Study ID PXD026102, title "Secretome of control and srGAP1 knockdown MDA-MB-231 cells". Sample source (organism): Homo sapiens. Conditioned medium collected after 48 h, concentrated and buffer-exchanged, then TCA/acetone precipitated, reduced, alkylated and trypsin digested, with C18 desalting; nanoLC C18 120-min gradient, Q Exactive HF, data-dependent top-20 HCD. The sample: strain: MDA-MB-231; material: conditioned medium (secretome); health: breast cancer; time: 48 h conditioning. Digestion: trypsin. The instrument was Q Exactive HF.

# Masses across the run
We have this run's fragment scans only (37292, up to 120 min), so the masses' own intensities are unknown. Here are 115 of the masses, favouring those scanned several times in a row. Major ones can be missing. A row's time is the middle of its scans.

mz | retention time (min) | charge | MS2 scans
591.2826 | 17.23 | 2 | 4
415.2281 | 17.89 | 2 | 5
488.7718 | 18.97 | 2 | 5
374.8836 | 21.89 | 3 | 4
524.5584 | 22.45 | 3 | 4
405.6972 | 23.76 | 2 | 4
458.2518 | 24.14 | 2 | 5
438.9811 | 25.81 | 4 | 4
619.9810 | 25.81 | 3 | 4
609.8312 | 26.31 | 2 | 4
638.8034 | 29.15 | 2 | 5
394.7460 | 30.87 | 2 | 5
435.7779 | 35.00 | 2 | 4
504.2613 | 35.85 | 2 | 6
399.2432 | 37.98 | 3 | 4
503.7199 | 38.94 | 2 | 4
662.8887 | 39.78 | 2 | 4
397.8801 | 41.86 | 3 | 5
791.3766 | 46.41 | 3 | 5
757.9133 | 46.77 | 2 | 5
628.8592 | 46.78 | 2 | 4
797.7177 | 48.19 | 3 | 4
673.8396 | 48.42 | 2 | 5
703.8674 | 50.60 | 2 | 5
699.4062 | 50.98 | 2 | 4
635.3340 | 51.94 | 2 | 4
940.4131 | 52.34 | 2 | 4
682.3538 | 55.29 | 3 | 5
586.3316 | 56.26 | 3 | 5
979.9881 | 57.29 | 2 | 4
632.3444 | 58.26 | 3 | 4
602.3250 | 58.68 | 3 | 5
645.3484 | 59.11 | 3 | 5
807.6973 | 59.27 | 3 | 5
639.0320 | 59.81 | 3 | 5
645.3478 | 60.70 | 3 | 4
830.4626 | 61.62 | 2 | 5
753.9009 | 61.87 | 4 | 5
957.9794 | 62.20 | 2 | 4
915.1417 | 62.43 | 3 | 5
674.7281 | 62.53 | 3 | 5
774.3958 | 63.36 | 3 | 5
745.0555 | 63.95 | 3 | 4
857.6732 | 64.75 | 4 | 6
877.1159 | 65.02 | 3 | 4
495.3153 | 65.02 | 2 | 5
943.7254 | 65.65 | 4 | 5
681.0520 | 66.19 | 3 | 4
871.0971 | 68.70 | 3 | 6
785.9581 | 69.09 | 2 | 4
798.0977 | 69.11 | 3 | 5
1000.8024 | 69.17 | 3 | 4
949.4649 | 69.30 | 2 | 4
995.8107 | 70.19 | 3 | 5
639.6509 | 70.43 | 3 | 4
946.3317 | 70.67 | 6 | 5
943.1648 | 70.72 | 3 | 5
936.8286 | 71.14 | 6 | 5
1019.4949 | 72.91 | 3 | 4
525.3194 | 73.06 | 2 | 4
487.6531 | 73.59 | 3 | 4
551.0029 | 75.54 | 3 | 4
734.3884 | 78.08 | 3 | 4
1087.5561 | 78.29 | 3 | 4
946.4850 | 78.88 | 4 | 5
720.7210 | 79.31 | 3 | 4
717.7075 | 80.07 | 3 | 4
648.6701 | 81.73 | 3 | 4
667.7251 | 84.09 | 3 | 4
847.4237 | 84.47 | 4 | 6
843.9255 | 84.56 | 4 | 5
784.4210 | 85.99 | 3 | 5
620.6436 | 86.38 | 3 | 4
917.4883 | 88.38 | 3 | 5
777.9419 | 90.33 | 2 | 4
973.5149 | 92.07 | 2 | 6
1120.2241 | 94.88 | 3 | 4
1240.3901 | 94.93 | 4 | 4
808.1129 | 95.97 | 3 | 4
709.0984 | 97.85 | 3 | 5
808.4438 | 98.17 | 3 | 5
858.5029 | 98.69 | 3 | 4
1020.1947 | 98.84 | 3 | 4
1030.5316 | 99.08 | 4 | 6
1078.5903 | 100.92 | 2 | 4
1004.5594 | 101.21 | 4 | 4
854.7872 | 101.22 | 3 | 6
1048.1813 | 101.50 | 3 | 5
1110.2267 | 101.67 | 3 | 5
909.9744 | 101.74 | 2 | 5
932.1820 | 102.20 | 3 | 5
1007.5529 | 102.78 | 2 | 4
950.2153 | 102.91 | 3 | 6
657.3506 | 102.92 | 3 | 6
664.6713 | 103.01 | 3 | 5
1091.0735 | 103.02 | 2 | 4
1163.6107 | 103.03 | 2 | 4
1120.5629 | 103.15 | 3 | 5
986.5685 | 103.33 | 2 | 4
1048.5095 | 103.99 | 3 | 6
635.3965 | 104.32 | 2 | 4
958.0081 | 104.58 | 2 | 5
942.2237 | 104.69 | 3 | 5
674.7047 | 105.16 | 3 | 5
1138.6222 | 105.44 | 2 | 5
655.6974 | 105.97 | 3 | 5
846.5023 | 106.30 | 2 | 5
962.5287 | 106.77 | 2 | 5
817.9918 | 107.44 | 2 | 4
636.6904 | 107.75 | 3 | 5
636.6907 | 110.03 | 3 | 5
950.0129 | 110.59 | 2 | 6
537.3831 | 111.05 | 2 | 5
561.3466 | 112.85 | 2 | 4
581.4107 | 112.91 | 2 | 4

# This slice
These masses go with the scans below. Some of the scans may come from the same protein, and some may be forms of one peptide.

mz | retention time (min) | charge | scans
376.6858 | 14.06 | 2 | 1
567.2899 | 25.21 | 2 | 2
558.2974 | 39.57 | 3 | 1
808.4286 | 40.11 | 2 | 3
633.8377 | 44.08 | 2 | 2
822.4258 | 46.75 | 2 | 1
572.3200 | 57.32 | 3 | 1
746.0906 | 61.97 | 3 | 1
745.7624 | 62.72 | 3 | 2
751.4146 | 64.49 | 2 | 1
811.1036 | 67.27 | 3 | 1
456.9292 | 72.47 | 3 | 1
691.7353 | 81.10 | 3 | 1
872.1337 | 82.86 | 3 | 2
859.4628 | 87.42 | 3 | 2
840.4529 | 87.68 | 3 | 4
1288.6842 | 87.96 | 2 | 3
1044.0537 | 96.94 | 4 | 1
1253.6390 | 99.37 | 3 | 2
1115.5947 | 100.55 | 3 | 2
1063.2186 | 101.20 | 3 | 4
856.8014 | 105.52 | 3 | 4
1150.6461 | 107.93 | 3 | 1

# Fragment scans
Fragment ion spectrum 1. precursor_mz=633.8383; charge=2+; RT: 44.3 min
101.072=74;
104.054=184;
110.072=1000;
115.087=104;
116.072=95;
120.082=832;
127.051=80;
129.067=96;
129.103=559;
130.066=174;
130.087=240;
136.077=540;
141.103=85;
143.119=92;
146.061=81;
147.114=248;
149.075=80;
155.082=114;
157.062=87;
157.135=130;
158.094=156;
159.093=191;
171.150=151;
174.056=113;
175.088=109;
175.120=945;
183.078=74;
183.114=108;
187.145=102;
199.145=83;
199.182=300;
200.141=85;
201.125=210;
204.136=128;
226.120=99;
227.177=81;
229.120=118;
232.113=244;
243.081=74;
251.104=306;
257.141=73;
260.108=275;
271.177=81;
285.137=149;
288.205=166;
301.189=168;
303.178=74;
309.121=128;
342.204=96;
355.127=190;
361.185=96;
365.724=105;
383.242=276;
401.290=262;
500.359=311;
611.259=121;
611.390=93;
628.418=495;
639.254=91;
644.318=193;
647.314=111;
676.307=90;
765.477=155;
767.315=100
Ion assignments:
- imm. Q, 101.07
- imm. H, 110.07
- imm. F, 120.08
- internal AG, 129.07
- a2, 155.08
- y1-17, 158.09
- y1, 175.12
- b2, 183.08
- internal II-28, 199.18
- internal II, 227.18
- internal FH-28, 257.14
- y2-17, 271.18
- internal FH, 285.14
- y2, 288.21
- b4, 355.13
- y6^2, 383.24
- y3, 401.29
- y4, 500.36
- a6, 611.26
- y5-17, 611.39
- y5, 628.42
- b6, 639.25
- y6, 765.48
- b7, 767.32
Shortlist:
1) [Gln->pyro-Glu]-QAGDFHQVIIR (99%)
Protein: Probable serine carboxypeptidase CPVL (CPVL, Q9H3G5)

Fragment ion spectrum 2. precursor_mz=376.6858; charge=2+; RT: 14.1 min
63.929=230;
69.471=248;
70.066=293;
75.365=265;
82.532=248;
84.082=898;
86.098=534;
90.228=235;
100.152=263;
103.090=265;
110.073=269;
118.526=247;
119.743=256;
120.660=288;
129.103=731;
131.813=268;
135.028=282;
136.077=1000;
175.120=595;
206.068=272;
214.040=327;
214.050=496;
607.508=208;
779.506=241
Ion assignments:
- imm. K-17, 84.08
- y1-18, 129.10
Shortlist:
1) KSSGMDK (60%)
2) something unlisted (40%)
Protein: Zinc finger protein 148 (ZNF148, Q9UQR1), if the peptide is right

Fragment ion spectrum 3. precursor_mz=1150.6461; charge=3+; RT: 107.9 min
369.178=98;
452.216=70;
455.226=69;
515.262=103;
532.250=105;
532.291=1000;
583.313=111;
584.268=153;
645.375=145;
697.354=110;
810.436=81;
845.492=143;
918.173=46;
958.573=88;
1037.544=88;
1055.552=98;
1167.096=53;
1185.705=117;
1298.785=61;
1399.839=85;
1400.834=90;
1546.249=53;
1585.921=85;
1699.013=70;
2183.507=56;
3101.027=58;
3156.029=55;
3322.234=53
Ion assignments:
- internal EPAA, 369.18
- b4-18, 455.23
- y4-17, 515.26
- y4, 532.29
- internal PAAETI, 583.31
- internal PQTQE, 584.27
- y5, 645.38
- internal PQTQEI, 697.35
- y7, 845.49
- y8, 958.57
- b10-18, 1037.54
- b10, 1055.55
- y10, 1185.71
- y11, 1298.79
- y12, 1399.84
- y12 13C, 1400.83
- y14, 1585.92
- y15, 1699.01
Shortlist:
1) VMLEPAAETIPQTQEIISVTLQVLSLLPPYR (90%)
Protein: Transcobalamin-2 (TCN2, P20062)

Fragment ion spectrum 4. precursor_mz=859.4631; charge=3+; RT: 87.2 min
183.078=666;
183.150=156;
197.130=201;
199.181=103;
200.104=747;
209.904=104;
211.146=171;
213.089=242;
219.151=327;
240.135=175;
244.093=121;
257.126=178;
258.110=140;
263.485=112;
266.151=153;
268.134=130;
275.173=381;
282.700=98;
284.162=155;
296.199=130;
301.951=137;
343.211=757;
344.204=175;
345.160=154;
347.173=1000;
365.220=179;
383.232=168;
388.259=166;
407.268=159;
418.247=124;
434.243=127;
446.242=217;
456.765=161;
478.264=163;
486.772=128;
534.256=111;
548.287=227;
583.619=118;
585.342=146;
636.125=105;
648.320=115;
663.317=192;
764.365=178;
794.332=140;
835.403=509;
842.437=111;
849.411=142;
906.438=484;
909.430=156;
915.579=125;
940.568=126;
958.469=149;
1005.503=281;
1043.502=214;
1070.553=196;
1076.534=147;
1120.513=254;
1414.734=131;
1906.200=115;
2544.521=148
Ion assignments: no assignments
Shortlist: unidentified

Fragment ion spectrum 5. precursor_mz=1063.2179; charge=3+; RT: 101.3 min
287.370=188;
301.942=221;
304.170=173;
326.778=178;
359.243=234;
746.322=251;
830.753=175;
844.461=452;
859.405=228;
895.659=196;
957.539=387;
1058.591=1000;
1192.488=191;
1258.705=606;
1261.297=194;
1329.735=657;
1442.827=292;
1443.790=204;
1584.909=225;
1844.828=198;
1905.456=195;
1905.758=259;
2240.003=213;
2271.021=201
Ion assignments:
- y3, 359.24
- b7, 746.32
- y7, 844.46
- b8, 859.41
- y8, 957.54
- y9, 1058.59
- y11, 1258.71
- y12, 1329.74
- y13, 1442.83
- y15, 1584.91
Shortlist:
1) TDIC[Carbamidomethyl]QGALGDC[Carbamidomethyl]WLLAAIASLTLNEEILAR (90%)
Protein: Calpain-2 catalytic subunit (CAPN2, P17655)

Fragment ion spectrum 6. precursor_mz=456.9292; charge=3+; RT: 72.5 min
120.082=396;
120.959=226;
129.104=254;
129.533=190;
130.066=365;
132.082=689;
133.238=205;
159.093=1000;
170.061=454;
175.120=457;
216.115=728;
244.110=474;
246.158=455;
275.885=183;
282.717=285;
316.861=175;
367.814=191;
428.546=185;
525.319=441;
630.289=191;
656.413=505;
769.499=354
Ion assignments: no assignments
Shortlist: none found

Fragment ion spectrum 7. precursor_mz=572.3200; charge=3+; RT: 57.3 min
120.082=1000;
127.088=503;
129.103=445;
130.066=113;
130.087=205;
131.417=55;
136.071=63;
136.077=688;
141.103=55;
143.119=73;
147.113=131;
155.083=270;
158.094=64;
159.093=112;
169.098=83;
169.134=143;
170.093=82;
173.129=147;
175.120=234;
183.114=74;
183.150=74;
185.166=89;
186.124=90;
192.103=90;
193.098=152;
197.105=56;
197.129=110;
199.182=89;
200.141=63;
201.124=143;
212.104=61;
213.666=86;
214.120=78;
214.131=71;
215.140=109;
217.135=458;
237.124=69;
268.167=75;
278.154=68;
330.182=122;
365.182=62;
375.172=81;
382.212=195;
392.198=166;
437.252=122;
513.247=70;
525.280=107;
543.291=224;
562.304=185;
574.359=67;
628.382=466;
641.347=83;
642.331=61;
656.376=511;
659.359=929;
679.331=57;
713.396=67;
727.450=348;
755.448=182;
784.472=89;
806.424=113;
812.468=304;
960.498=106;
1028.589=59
Ion assignments:
- imm. F, 120.08
- internal GP-28, 127.09
- y1-18, 129.10
- y1-17, 130.09
- y1, 147.11
- internal GP, 155.08
- internal LS-28, 173.13
- internal LS-18, 183.11
- b2-17, 197.11
- internal LS, 201.12
- b2, 214.13
- internal PGL, 268.17
- y2, 278.15
- y6^2, 330.18
- y3-17, 375.17
- internal PGLN, 382.21
- y3, 392.20
- internal PGLNM, 513.25
- b5-18, 525.28
- b5, 543.29
- y5, 562.30
- a6, 628.38
- y6-17, 642.33
- b6, 656.38
- y6, 659.36
- a7, 727.45
- b7, 755.45
- a8, 784.47
- y7, 806.42
- b8, 812.47
- y9, 960.50
Shortlist:
1) GRELSLVGPFPGLNMK (99%)
Protein: Probable serine carboxypeptidase CPVL (CPVL, Q9H3G5)

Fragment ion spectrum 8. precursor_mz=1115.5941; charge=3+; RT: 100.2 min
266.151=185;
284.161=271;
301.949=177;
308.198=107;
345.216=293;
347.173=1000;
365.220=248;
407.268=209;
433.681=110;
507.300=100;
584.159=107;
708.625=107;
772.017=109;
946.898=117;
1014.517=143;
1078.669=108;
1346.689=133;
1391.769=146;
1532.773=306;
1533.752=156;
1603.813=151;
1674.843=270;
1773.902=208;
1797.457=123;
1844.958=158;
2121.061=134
Ion assignments:
- internal PVS-18, 266.15
- internal PVS, 284.16
- internal PLP, 308.20
- y3, 345.22
- b3, 347.17
- internal VPLP, 407.27
- y13, 1532.77
- y14, 1603.81
- y15, 1674.84
- y16, 1773.90
- y17, 1844.96
- y19, 2121.06
Shortlist:
1) AQFVPLPVSVSVEFAVAATDC[Carbamidomethyl]IAK[Carbamidomethyl]EVVDPTK (10%)
2) AQFVPLPVSVSVEFAVAATDC[Carbamidomethyl]IAKE[Carbamidomethyl]VVDPTK (10%)
3) AQFVPLPVSVSVEFAVAATD[Carbamidomethyl]C[Carbamidomethyl]IAKEVVDPTK (10%)
4) AQFVPLPVSVSVEFAVAATDC[Carbamidomethyl]IAKEVVD[Carbamidomethyl]PTK (10%)
5) something unlisted (60%)
Protein: Alpha-2-HS-glycoprotein (AHSG, P12763, Bos taurus), a common contaminant, if the peptide is right

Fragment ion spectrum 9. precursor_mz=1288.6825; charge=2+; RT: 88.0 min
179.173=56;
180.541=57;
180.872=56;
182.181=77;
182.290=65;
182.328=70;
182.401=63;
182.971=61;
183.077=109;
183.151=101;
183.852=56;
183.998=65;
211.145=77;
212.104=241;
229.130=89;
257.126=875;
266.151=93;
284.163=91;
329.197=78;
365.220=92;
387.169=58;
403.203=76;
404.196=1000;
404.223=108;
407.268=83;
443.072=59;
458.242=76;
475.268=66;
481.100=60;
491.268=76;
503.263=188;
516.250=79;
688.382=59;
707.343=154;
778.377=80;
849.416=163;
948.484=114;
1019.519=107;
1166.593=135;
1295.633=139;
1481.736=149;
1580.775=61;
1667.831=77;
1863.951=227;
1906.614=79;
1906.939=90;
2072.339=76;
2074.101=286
Ion assignments:
- internal PL-28, 183.15
- internal PL, 211.15
- a2, 229.13
- b2, 257.13
- internal PVS-18, 266.15
- internal PVS, 284.16
- b3-17, 387.17
- b3, 404.20
- internal VPLP, 407.27
- a4, 475.27
- y4, 491.27
- b4, 503.26
- y6, 707.34
- y7, 778.38
- y8, 849.42
- y9, 948.48
- y10, 1019.52
- y11, 1166.59
- y12, 1295.63
- y14, 1481.74
- y16, 1667.83
- y18, 1863.95
- y20, 2074.10
Shortlist:
1) [Carbamidomethyl]-AQFVPLPVSVSVEFAVAATDC[Carbamidomethyl]IAK (75%)
2) something unlisted (25%)
Protein: Alpha-2-HS-glycoprotein (AHSG, P12763, Bos taurus), a common contaminant, if the peptide is right

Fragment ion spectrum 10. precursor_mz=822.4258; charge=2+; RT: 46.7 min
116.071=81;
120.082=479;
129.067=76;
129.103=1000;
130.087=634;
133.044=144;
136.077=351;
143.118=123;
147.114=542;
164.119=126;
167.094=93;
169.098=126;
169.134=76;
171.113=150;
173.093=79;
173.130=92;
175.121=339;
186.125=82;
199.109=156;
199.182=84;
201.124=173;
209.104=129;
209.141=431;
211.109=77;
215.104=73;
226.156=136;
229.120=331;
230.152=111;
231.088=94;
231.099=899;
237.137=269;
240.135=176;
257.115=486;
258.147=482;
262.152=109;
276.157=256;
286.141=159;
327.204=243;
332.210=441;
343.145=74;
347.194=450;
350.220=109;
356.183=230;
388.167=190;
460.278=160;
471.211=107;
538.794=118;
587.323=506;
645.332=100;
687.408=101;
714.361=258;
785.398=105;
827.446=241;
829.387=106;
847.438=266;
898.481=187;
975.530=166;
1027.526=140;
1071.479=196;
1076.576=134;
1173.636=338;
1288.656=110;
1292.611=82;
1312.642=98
Ion assignments:
- y1-18, 129.10
- y1-17, 130.09
- imm. C(cam), 133.04
- y1, 147.11
- a2, 229.12
- b2, 257.12
- y2-18, 258.15
- y2, 276.16
- internal PTK, 327.20
- y3, 347.19
- b3, 356.18
- internal C[Carbamidomethyl]NL, 388.17
- y4, 460.28
- b4, 471.21
- y9^2, 538.79
- y10^2, 587.32
- y6, 687.41
- internal PTKC[Carbamidomethyl]NL, 714.36
- y7, 847.44
- y8, 975.53
- b9, 1071.48
- y9, 1076.58
- y10, 1173.64
- y11, 1288.66
Shortlist:
1) [Formyl]-EVVDPTKC[Carbamidomethyl]NLLAEK (85%)
2) something unlisted (15%)
Protein: Alpha-2-HS-glycoprotein (AHSG, P12763, Bos taurus), a common contaminant

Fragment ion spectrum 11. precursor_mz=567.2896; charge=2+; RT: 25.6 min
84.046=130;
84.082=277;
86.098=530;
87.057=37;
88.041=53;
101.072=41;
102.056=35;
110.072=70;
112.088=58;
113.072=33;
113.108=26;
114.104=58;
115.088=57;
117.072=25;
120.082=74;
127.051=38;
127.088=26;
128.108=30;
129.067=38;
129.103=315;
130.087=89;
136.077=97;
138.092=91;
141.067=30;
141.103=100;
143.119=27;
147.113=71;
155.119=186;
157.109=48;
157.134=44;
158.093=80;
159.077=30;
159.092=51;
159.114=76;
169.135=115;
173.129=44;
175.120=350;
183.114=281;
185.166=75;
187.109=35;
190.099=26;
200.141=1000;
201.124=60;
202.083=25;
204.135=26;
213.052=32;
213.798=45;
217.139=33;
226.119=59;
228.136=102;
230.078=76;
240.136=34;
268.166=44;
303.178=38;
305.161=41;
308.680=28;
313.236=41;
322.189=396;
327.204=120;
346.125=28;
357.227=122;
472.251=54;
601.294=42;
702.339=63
Ion assignments: no assignments
Shortlist: no reliable match

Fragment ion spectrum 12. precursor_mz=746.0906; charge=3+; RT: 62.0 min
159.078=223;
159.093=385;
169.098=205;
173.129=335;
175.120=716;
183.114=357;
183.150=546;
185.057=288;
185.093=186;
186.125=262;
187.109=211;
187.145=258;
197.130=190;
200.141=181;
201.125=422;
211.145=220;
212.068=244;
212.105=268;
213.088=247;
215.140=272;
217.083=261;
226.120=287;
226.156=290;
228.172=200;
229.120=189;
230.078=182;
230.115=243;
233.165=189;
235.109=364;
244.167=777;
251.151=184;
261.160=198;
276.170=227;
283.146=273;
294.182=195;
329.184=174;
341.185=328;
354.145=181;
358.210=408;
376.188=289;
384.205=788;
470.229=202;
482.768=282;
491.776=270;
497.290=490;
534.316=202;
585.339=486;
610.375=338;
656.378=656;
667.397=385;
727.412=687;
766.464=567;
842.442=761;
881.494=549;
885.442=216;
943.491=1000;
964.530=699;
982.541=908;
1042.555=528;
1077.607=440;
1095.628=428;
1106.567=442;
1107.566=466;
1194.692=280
Ion assignments:
- internal VT-28, 173.13
- internal VT-18, 183.11
- internal TL-28, 187.15
- internal TL-18, 197.13
- internal VT, 201.13
- internal NP, 212.11
- internal TL, 215.14
- internal DT, 217.08
- y2-18, 226.16
- y2, 244.17
- internal HL, 251.15
- y3-17, 341.19
- y3, 358.21
- b3, 384.21
- b9-18^2, 482.77
- b9^2, 491.78
- b4, 497.29
- y6, 585.34
- b5, 610.38
- y7, 656.38
- b6, 667.40
- y8, 727.41
- b7, 766.46
- y9, 842.44
- b8, 881.49
- y10, 943.49
- b9-18, 964.53
- b9, 982.54
- y11, 1042.56
- b10-18, 1077.61
- b10, 1095.63
- b11, 1194.69
Shortlist:
1) VFHLLGVDTLVVTN[Deamidated]AAGGLNPK (99%)
Protein: Purine nucleoside phosphorylase (PNP, P00491)

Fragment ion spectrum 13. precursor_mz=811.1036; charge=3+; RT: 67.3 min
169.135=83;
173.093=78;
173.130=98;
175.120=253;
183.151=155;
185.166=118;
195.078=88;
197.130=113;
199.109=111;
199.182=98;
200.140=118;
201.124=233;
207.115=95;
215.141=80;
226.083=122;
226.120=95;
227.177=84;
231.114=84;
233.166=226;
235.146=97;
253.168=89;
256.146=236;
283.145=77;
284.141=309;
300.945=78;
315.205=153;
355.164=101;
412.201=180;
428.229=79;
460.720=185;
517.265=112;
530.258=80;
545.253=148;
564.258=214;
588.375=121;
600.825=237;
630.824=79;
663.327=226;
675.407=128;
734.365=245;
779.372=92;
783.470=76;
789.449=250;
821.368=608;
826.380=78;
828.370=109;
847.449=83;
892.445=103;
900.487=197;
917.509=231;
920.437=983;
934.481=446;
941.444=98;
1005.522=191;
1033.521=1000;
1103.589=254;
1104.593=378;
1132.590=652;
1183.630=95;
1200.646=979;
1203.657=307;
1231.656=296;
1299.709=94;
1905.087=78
Ion assignments:
- internal VP-28, 169.14
- internal VP, 197.13
- internal LL-28, 199.18
- internal LL, 227.18
- b2-17, 253.17
- internal PW-28, 256.15
- internal PW, 284.14
- internal PWQ, 412.20
- b7^2, 460.72
- b8^2, 517.27
- b4, 545.25
- y5, 588.38
- y10^2, 600.83
- y6, 675.41
- y7, 789.45
- b6, 821.37
- a7, 892.45
- y8-17, 900.49
- y8, 917.51
- b7, 920.44
- a8, 1005.52
- b8, 1033.52
- y9, 1103.59
- a9, 1104.59
- b9, 1132.59
- y10, 1200.65
- a10, 1203.66
- b10, 1231.66
- y11, 1299.71
Shortlist:
1) LRC[Carbamidomethyl]DFEVLVVPWQNSSQLLK (99%)
Protein: Cystatin-M (CST6, Q15828)

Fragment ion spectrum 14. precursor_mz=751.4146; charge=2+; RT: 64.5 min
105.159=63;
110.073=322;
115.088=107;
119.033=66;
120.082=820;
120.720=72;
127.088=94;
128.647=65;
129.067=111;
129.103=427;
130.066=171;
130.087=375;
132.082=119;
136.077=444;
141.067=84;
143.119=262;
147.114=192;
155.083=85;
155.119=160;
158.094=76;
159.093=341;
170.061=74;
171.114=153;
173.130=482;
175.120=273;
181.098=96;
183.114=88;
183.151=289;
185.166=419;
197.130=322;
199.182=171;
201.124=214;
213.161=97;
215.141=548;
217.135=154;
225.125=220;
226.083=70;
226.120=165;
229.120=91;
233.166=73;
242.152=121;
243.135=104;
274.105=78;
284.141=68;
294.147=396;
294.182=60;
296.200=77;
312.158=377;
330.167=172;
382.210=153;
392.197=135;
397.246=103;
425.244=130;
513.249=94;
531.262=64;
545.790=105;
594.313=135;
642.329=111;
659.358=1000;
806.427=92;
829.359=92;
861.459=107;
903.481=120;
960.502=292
Relative to scan 7, this peptide measures about 213.12 Da lighter. Shared peaks include that scan's y1, y3, y6, y7 and y9. Shifted by that mass: that scan's b5 to 330.17 (b3 here).
Ion assignments:
- imm. F, 120.08
- y1-18, 129.10
- y1-17, 130.09
- y1, 147.11
- a2, 215.14
- b2-18, 225.13
- b2, 243.14
- b3-18, 312.16
- b3, 330.17
- internal PGLN, 382.21
- y3, 392.20
- b4-18, 425.24
- internal PGLNM, 513.25
- y6-17, 642.33
- y6, 659.36
- y7, 806.43
- y8, 903.48
- y9, 960.50
Shortlist:
1) ELSLVGPFPGLNMK (99%)
Protein: Probable serine carboxypeptidase CPVL (CPVL, Q9H3G5)

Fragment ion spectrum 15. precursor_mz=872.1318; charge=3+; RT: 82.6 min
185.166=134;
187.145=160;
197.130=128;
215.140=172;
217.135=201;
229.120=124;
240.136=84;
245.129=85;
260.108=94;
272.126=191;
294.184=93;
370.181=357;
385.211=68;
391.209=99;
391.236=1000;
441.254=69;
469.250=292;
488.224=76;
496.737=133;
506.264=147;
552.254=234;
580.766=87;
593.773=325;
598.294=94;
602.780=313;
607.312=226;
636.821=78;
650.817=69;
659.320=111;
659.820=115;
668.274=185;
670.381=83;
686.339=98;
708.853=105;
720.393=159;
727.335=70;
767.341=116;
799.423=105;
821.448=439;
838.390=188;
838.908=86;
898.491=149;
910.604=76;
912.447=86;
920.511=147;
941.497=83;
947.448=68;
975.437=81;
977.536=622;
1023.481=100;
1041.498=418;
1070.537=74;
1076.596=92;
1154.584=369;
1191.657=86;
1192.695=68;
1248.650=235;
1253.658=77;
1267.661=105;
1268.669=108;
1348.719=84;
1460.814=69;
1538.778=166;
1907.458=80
Ion assignments:
- internal TI-28, 187.15
- internal TI-18, 197.13
- internal TI, 215.14
- internal PF-28, 217.14
- internal VE, 229.12
- internal PF, 245.13
- internal VGD, 272.13
- y2, 294.18
- b3, 370.18
- internal LVGD, 385.21
- y3, 391.24
- a4, 441.25
- b4, 469.25
- y4, 506.26
- b5, 598.29
- y5, 607.31
- y6, 720.39
- b6, 727.34
- y7, 821.45
- b8, 912.45
- y8, 920.51
- y9, 977.54
- b9-18, 1023.48
- b9, 1041.50
- y10, 1076.60
- b10, 1154.58
- y12, 1248.65
- b11, 1267.66
- b11 13C, 1268.67
- b12-18, 1348.72
- y14, 1460.81
- b14, 1538.78
Shortlist:
1) C[Pyro-carbamidomethyl]IIVEEGKEILVGDVGVTITDPFK (70%)
2) something unlisted (30%)
Protein: Destrin (DSTN, P60981), if the peptide is right

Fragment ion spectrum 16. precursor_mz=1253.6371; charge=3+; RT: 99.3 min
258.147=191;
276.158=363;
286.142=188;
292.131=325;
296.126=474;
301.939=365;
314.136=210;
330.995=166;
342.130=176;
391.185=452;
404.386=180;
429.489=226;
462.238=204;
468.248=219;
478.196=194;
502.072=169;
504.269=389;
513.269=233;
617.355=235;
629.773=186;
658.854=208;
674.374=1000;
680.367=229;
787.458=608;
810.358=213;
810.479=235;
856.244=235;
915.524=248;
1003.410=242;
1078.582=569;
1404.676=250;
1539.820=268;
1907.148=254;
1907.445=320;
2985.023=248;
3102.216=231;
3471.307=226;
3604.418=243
Ion assignments:
- y2-18, 258.15
- y2, 276.16
- internal LN[Deamidated]G, 286.14
- internal YQ, 292.13
- internal PES-18, 296.13
- internal PES, 314.14
- internal DPE, 342.13
- y3, 391.19
- internal YQIG, 462.24
- y4, 504.27
- b5, 513.27
- y5, 617.36
- y6, 674.37
- b7-17, 680.37
- y7, 787.46
- b8, 810.48
- y8, 915.52
- y9, 1078.58
- b14, 1404.68
Shortlist:
1) INLN[Deamidated]GIAIGDGYSDPESIIGGYAEFLYQIGLLDEK (70%)
2) IN[Deamidated]LNGIAIGDGYSDPESIIGGYAEFLYQIGLLDEK (20%)
Protein: Probable serine carboxypeptidase CPVL (CPVL, Q9H3G5)

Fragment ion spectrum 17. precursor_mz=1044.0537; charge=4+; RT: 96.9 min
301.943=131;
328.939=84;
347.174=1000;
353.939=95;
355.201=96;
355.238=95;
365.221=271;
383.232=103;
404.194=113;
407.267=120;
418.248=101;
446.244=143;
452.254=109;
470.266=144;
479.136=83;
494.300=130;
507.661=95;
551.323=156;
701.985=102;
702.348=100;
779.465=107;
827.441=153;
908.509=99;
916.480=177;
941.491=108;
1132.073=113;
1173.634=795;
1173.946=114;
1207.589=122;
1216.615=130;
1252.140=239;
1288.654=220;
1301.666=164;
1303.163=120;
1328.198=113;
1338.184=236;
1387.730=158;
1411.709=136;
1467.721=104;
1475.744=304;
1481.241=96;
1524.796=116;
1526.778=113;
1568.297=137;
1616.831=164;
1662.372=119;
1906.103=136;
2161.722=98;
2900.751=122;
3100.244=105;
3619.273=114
Ion assignments:
- b3, 347.17
- internal PVSV, 383.23
- internal VPLP, 407.27
- a4, 418.25
- b4, 446.24
- internal PVSVS, 470.27
- internal PLPVS, 494.30
- y10, 1173.63
- y21^2, 1216.62
- y22^2, 1252.14
- y11, 1288.65
- y23^2, 1301.67
- y24-18^2, 1328.20
- y12, 1387.73
- y27^2, 1524.80
- y28^2, 1568.30
Shortlist:
1) AQFVPLPVSVSVEFAVAATDC[Carbamidomethyl]IAK[Carbamidomethyl]EVVDPTKC[Carbamidomethyl]NLLAEK (15%)
2) AQFVPLPVSVSVEFAVAATDC[Carbamidomethyl]IAKE[Carbamidomethyl]VVDPTKC[Carbamidomethyl]NLLAEK (15%)
3) AQFVPLPVSVSVEFAVAATD[Carbamidomethyl]C[Carbamidomethyl]IAKEVVDPTKC[Carbamidomethyl]NLLAEK (10%)
4) something unlisted (60%)
Protein: Alpha-2-HS-glycoprotein (AHSG, P12763, Bos taurus), a common contaminant, if the peptide is right

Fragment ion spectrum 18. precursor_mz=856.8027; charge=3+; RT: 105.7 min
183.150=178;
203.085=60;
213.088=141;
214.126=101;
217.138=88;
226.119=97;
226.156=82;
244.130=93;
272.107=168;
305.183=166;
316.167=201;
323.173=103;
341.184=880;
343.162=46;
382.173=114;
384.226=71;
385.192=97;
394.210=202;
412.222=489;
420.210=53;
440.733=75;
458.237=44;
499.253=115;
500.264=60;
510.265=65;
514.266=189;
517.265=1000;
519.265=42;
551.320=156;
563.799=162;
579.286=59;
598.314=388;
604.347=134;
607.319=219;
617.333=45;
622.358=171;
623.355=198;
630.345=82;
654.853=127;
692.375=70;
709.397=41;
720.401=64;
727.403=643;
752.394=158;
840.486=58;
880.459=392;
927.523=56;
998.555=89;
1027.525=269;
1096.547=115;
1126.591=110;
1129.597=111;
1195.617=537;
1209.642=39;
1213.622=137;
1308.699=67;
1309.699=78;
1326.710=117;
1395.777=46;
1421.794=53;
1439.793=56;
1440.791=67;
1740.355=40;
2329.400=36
Ion assignments:
- internal MA, 203.09
- internal PD, 213.09
- a3, 226.12
- internal DK, 244.13
- y3, 305.18
- internal LMA, 316.17
- internal PDK, 341.18
- b4, 382.17
- internal PDKA, 412.22
- y4, 420.21
- b8^2, 440.73
- y5-18, 499.25
- b5, 510.27
- b9^2, 514.27
- y5, 517.27
- internal PLPDK, 551.32
- b10^2, 563.80
- b11-18^2, 598.31
- b11^2, 607.32
- internal PLPDKA, 622.36
- b6, 623.36
- y6, 630.35
- b12-18^2, 654.85
- y7-18, 709.40
- b13^2, 720.40
- y7, 727.40
- b7, 752.39
- y8, 840.49
- b8, 880.46
- y9, 927.52
- y10, 998.56
- b9, 1027.53
- b10, 1126.59
- y11, 1129.60
- b11-18, 1195.62
- b11, 1213.62
- b12-18, 1308.70
- b12-18 13C, 1309.70
- b12, 1326.71
- b13-18, 1421.79
- b13, 1439.79
- b13 13C, 1440.79
Shortlist:
1) [Gln->pyro-Glu]-QAAQKLEQFVSILMASIPLPDKAS (99%)
Protein: Purine nucleoside phosphorylase (PNP, P00491)

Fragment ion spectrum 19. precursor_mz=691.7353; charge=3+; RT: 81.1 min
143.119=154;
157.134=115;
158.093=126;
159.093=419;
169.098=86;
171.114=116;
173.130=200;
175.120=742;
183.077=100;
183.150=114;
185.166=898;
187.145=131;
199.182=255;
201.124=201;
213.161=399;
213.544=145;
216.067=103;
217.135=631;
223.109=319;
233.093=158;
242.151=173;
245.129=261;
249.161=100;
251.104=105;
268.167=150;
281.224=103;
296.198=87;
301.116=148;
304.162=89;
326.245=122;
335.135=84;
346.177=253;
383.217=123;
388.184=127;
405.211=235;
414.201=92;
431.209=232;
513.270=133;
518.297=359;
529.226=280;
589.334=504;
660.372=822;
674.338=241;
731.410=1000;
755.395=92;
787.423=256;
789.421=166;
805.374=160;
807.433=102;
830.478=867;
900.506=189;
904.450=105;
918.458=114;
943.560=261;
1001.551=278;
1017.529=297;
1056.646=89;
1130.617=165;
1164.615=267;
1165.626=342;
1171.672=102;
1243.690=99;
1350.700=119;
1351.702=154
Ion assignments:
- internal VA-28, 143.12
- y1-17, 158.09
- internal VA, 171.11
- y1, 175.12
- a2, 185.17
- b2, 213.16
- internal QL, 242.15
- internal N[Deamidated]GQ, 301.12
- y2, 304.16
- b3, 326.25
- y3-17, 388.18
- y3, 405.21
- internal N[Deamidated]GQL, 414.20
- y4, 518.30
- y5, 589.33
- y6, 660.37
- y7, 731.41
- b7, 789.42
- y8, 830.48
- y9, 943.56
- b9, 1017.53
- y10, 1056.65
- b10, 1130.62
- y11, 1171.67
- b11, 1243.69
Shortlist:
1) VLIYN[Deamidated]GQLDIIVAAALTER (95%)
Protein: Probable serine carboxypeptidase CPVL (CPVL, Q9H3G5)

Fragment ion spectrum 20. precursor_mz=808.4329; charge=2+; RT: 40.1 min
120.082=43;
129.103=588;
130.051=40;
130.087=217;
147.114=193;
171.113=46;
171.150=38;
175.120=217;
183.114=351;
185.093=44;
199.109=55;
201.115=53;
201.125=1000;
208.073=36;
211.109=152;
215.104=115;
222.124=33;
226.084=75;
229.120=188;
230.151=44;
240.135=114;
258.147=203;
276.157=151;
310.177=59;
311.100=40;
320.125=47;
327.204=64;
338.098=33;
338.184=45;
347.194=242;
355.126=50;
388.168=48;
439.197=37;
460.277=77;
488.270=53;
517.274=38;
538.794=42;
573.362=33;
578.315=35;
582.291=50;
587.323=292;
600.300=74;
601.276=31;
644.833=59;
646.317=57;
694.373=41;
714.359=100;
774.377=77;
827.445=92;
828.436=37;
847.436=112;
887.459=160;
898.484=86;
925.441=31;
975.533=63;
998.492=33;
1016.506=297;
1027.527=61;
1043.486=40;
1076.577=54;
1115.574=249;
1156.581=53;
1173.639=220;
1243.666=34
Relative to scan 10, this peptide measures about 27.99 Da lighter. Shared peaks include that scan's y3, y4, y7, y8, y9, y9^2, y10 and y10^2. Shifted by that mass: scan 10's b9 to 1043.49.
Ion assignments:
- y1-18, 129.10
- y1-17, 130.09
- y1, 147.11
- internal PT-28, 171.11
- internal PT, 199.11
- a2, 201.13
- b2-18, 211.11
- internal VD, 215.10
- b2, 229.12
- internal TK, 230.15
- y2-18, 258.15
- y2, 276.16
- b3-18, 310.18
- internal PTK, 327.20
- y3, 347.19
- internal C[Carbamidomethyl]NL, 388.17
- y4, 460.28
- y8^2, 488.27
- y9^2, 538.79
- y5, 573.36
- y10-18^2, 578.32
- y10^2, 587.32
- internal PTKC[Carbamidomethyl]N, 601.28
- y11^2, 644.83
- y12^2, 694.37
- internal PTKC[Carbamidomethyl]NL, 714.36
- y7, 847.44
- y8, 975.53
- b9, 1043.49
- y9, 1076.58
- b10, 1156.58
- y10, 1173.64
Shortlist:
1) EVVDPTKC[Carbamidomethyl]NLLAEK (99%)
Protein: Alpha-2-HS-glycoprotein (AHSG, P12763, Bos taurus), a common contaminant

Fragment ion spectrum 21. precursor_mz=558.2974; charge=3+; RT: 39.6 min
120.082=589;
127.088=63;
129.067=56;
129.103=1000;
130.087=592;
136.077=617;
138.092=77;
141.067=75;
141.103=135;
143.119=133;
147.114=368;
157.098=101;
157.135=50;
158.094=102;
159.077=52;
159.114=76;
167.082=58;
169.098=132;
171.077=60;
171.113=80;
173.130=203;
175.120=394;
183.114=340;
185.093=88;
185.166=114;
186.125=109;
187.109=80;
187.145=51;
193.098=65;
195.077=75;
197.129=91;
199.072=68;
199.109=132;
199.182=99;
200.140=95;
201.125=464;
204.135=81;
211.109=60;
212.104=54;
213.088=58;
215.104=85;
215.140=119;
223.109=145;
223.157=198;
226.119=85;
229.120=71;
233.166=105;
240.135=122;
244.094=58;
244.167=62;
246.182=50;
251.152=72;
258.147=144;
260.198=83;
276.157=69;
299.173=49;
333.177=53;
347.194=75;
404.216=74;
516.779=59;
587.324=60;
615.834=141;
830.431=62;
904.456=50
Ion assignments: no assignments
Shortlist: unassigned

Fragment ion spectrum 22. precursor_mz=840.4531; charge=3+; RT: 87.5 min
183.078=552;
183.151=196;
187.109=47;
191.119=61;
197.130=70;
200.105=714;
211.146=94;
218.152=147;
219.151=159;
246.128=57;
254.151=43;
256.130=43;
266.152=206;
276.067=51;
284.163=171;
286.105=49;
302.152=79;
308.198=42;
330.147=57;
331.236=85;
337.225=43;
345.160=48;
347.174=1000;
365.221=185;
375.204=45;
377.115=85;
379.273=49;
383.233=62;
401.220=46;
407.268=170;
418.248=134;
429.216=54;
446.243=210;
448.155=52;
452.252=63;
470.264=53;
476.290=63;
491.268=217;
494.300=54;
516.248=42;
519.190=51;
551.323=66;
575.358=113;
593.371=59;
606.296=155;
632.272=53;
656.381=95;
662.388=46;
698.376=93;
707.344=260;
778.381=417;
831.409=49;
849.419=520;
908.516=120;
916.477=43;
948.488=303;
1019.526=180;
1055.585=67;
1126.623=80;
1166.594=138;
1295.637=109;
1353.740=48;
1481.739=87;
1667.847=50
Ion assignments:
- b2-17, 183.08
- internal PL-28, 183.15
- internal VS, 187.11
- internal VP, 197.13
- b2, 200.11
- internal PL, 211.15
- y2, 218.15
- internal PVS-18, 266.15
- internal DC[Carbamidomethyl], 276.07
- internal PVS, 284.16
- internal PLP, 308.20
- b3-17, 330.15
- y3, 331.24
- internal C[Carbamidomethyl]IA, 345.16
- b3, 347.17
- internal QFV, 375.20
- internal TDC[Carbamidomethyl], 377.12
- internal PVSV, 383.23
- internal VPLP, 407.27
- a4, 418.25
- b4-17, 429.22
- b4, 446.24
- internal ATDC[Carbamidomethyl], 448.16
- internal PVSVS, 470.26
- y4, 491.27
- internal PLPVS, 494.30
- internal PLPVSV, 593.37
- y5, 606.30
- b6, 656.38
- y6, 707.34
- y7, 778.38
- y8-18, 831.41
- y8, 849.42
- y9, 948.49
- y10, 1019.53
- y11, 1166.59
- y12, 1295.64
- b13, 1353.74
- y14, 1481.74
- y16, 1667.85
Shortlist:
1) AQFVPLPVSVSVEFAVAATDC[Carbamidomethyl]IAK (99%)
Protein: Alpha-2-HS-glycoprotein (AHSG, P12763, Bos taurus), a common contaminant

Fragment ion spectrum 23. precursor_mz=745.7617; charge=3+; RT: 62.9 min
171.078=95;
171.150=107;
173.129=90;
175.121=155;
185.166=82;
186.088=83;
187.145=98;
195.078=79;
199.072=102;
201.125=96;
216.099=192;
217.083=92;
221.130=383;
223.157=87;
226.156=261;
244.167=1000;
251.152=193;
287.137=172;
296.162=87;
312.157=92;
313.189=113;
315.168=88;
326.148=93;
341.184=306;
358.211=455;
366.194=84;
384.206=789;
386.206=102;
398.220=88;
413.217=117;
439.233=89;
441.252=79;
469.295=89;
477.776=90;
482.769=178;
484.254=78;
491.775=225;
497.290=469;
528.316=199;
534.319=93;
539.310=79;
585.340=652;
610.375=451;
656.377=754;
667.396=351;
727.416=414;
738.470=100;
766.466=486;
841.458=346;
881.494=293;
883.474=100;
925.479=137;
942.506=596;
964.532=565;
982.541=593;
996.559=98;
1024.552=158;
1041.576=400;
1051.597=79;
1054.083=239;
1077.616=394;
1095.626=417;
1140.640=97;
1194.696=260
Compared with scan 12, this peptide measures about 0.99 Da lighter. Shared peaks include scan 12's b9^2, b10, b11, y2, y3, y6, y7 and y8. Shifted by that mass: scan 12's y9 to 841.46, y10 to 942.51, y11 to 1041.58.
Ion assignments:
- internal VT-28, 173.13
- internal NA, 186.09
- internal DT-18, 199.07
- internal VT, 201.13
- internal TN, 216.10
- internal DT, 217.08
- internal HL-28, 223.16
- y2-18, 226.16
- y2, 244.17
- internal HL, 251.15
- internal TNA, 287.14
- internal VTN, 315.17
- y3-17, 341.18
- y3, 358.21
- b3-18, 366.19
- b3, 384.21
- internal VTNA, 386.21
- internal FHL, 398.22
- b8^2, 441.25
- a4, 469.30
- b9-18^2, 482.77
- b9^2, 491.78
- b4, 497.29
- y5, 528.32
- b10-18^2, 539.31
- y6, 585.34
- b5, 610.38
- y7, 656.38
- b6, 667.40
- y8, 727.42
- a7, 738.47
- b7, 766.47
- y9, 841.46
- b8, 881.49
- y10-17, 925.48
- y10, 942.51
- b9-18, 964.53
- b9, 982.54
- b20^2, 996.56
- y11-17, 1024.55
- y11, 1041.58
- b10-18, 1077.62
- b10, 1095.63
- y12, 1140.64
- b11, 1194.70
Shortlist:
1) VFHLLGVDTLVVTNAAGGLNPK (99%)
Protein: Purine nucleoside phosphorylase (PNP, P00491)

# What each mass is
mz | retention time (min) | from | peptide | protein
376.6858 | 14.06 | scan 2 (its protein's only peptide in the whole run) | KSSGMDK (uncertain) | ZNF148, if the peptide is right (rests on one peptide)
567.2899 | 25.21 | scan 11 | not assigned | -
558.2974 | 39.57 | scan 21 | not assigned | -
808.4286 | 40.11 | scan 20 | EVVDPTKC[Carbamidomethyl]NLLAEK | AHSG of Bos taurus, a contaminant
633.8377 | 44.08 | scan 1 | [Gln->pyro-Glu]-QAGDFHQVIIR | CPVL
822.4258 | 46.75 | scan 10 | [Formyl]-EVVDPTKC[Carbamidomethyl]NLLAEK | AHSG of Bos taurus, a contaminant
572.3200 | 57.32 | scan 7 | GRELSLVGPFPGLNMK | CPVL
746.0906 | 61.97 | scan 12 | VFHLLGVDTLVVTN[Deamidated]AAGGLNPK | PNP
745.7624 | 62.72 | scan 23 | VFHLLGVDTLVVTNAAGGLNPK | PNP
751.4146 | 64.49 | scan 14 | ELSLVGPFPGLNMK | CPVL
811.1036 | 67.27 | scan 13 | LRC[Carbamidomethyl]DFEVLVVPWQNSSQLLK | CST6
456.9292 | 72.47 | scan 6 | not assigned | -
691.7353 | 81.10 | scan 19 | VLIYN[Deamidated]GQLDIIVAAALTER | CPVL
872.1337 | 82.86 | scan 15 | C[Pyro-carbamidomethyl]IIVEEGKEILVGDVGVTITDPFK (uncertain) | DSTN, if the peptide is right
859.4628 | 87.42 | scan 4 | not assigned | -
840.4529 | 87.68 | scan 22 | AQFVPLPVSVSVEFAVAATDC[Carbamidomethyl]IAK | AHSG of Bos taurus, a contaminant
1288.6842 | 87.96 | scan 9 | [Carbamidomethyl]-AQFVPLPVSVSVEFAVAATDC[Carbamidomethyl]IAK (uncertain) | AHSG of Bos taurus, a contaminant, if the peptide is right
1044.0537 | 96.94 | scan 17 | AQFVPLPVSVSVEFAVAATDC[Carbamidomethyl]IAK[Carbamidomethyl]EVVDPTKC[Carbamidomethyl]NLLAEK (only a guess) | AHSG of Bos taurus, a contaminant, if the peptide is right
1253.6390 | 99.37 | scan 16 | INLN[Deamidated]GIAIGDGYSDPESIIGGYAEFLYQIGLLDEK (site uncertain) | CPVL
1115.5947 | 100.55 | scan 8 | AQFVPLPVSVSVEFAVAATDC[Carbamidomethyl]IAK[Carbamidomethyl]EVVDPTK (only a guess) | AHSG of Bos taurus, a contaminant, if the peptide is right
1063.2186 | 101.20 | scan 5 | TDIC[Carbamidomethyl]QGALGDC[Carbamidomethyl]WLLAAIASLTLNEEILAR | CAPN2
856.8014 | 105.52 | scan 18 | [Gln->pyro-Glu]-QAAQKLEQFVSILMASIPLPDKAS | PNP
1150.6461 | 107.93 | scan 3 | VMLEPAAETIPQTQEIISVTLQVLSLLPPYR | TCN2

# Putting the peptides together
- Scans 1, 7, 14, 16 and 19: 5 peptides of Probable serine carboxypeptidase CPVL (CPVL, Q9H3G5). These scans cover residues 57-72, 228-262, 380-398 and 434-444 of its 476 residues.
- Scans 10, 20 and 22: 2 peptides of Alpha-2-HS-glycoprotein (AHSG, P12763, Bos taurus), a common contaminant. These scans cover residues 188-225 of its 359 residues. Scans 8, 9 and 17 may belong here too.
- Scans 12, 18 and 23: 2 peptides of Purine nucleoside phosphorylase (PNP, P00491). These scans cover residues 102-123 and 266-289 of its 289 residues.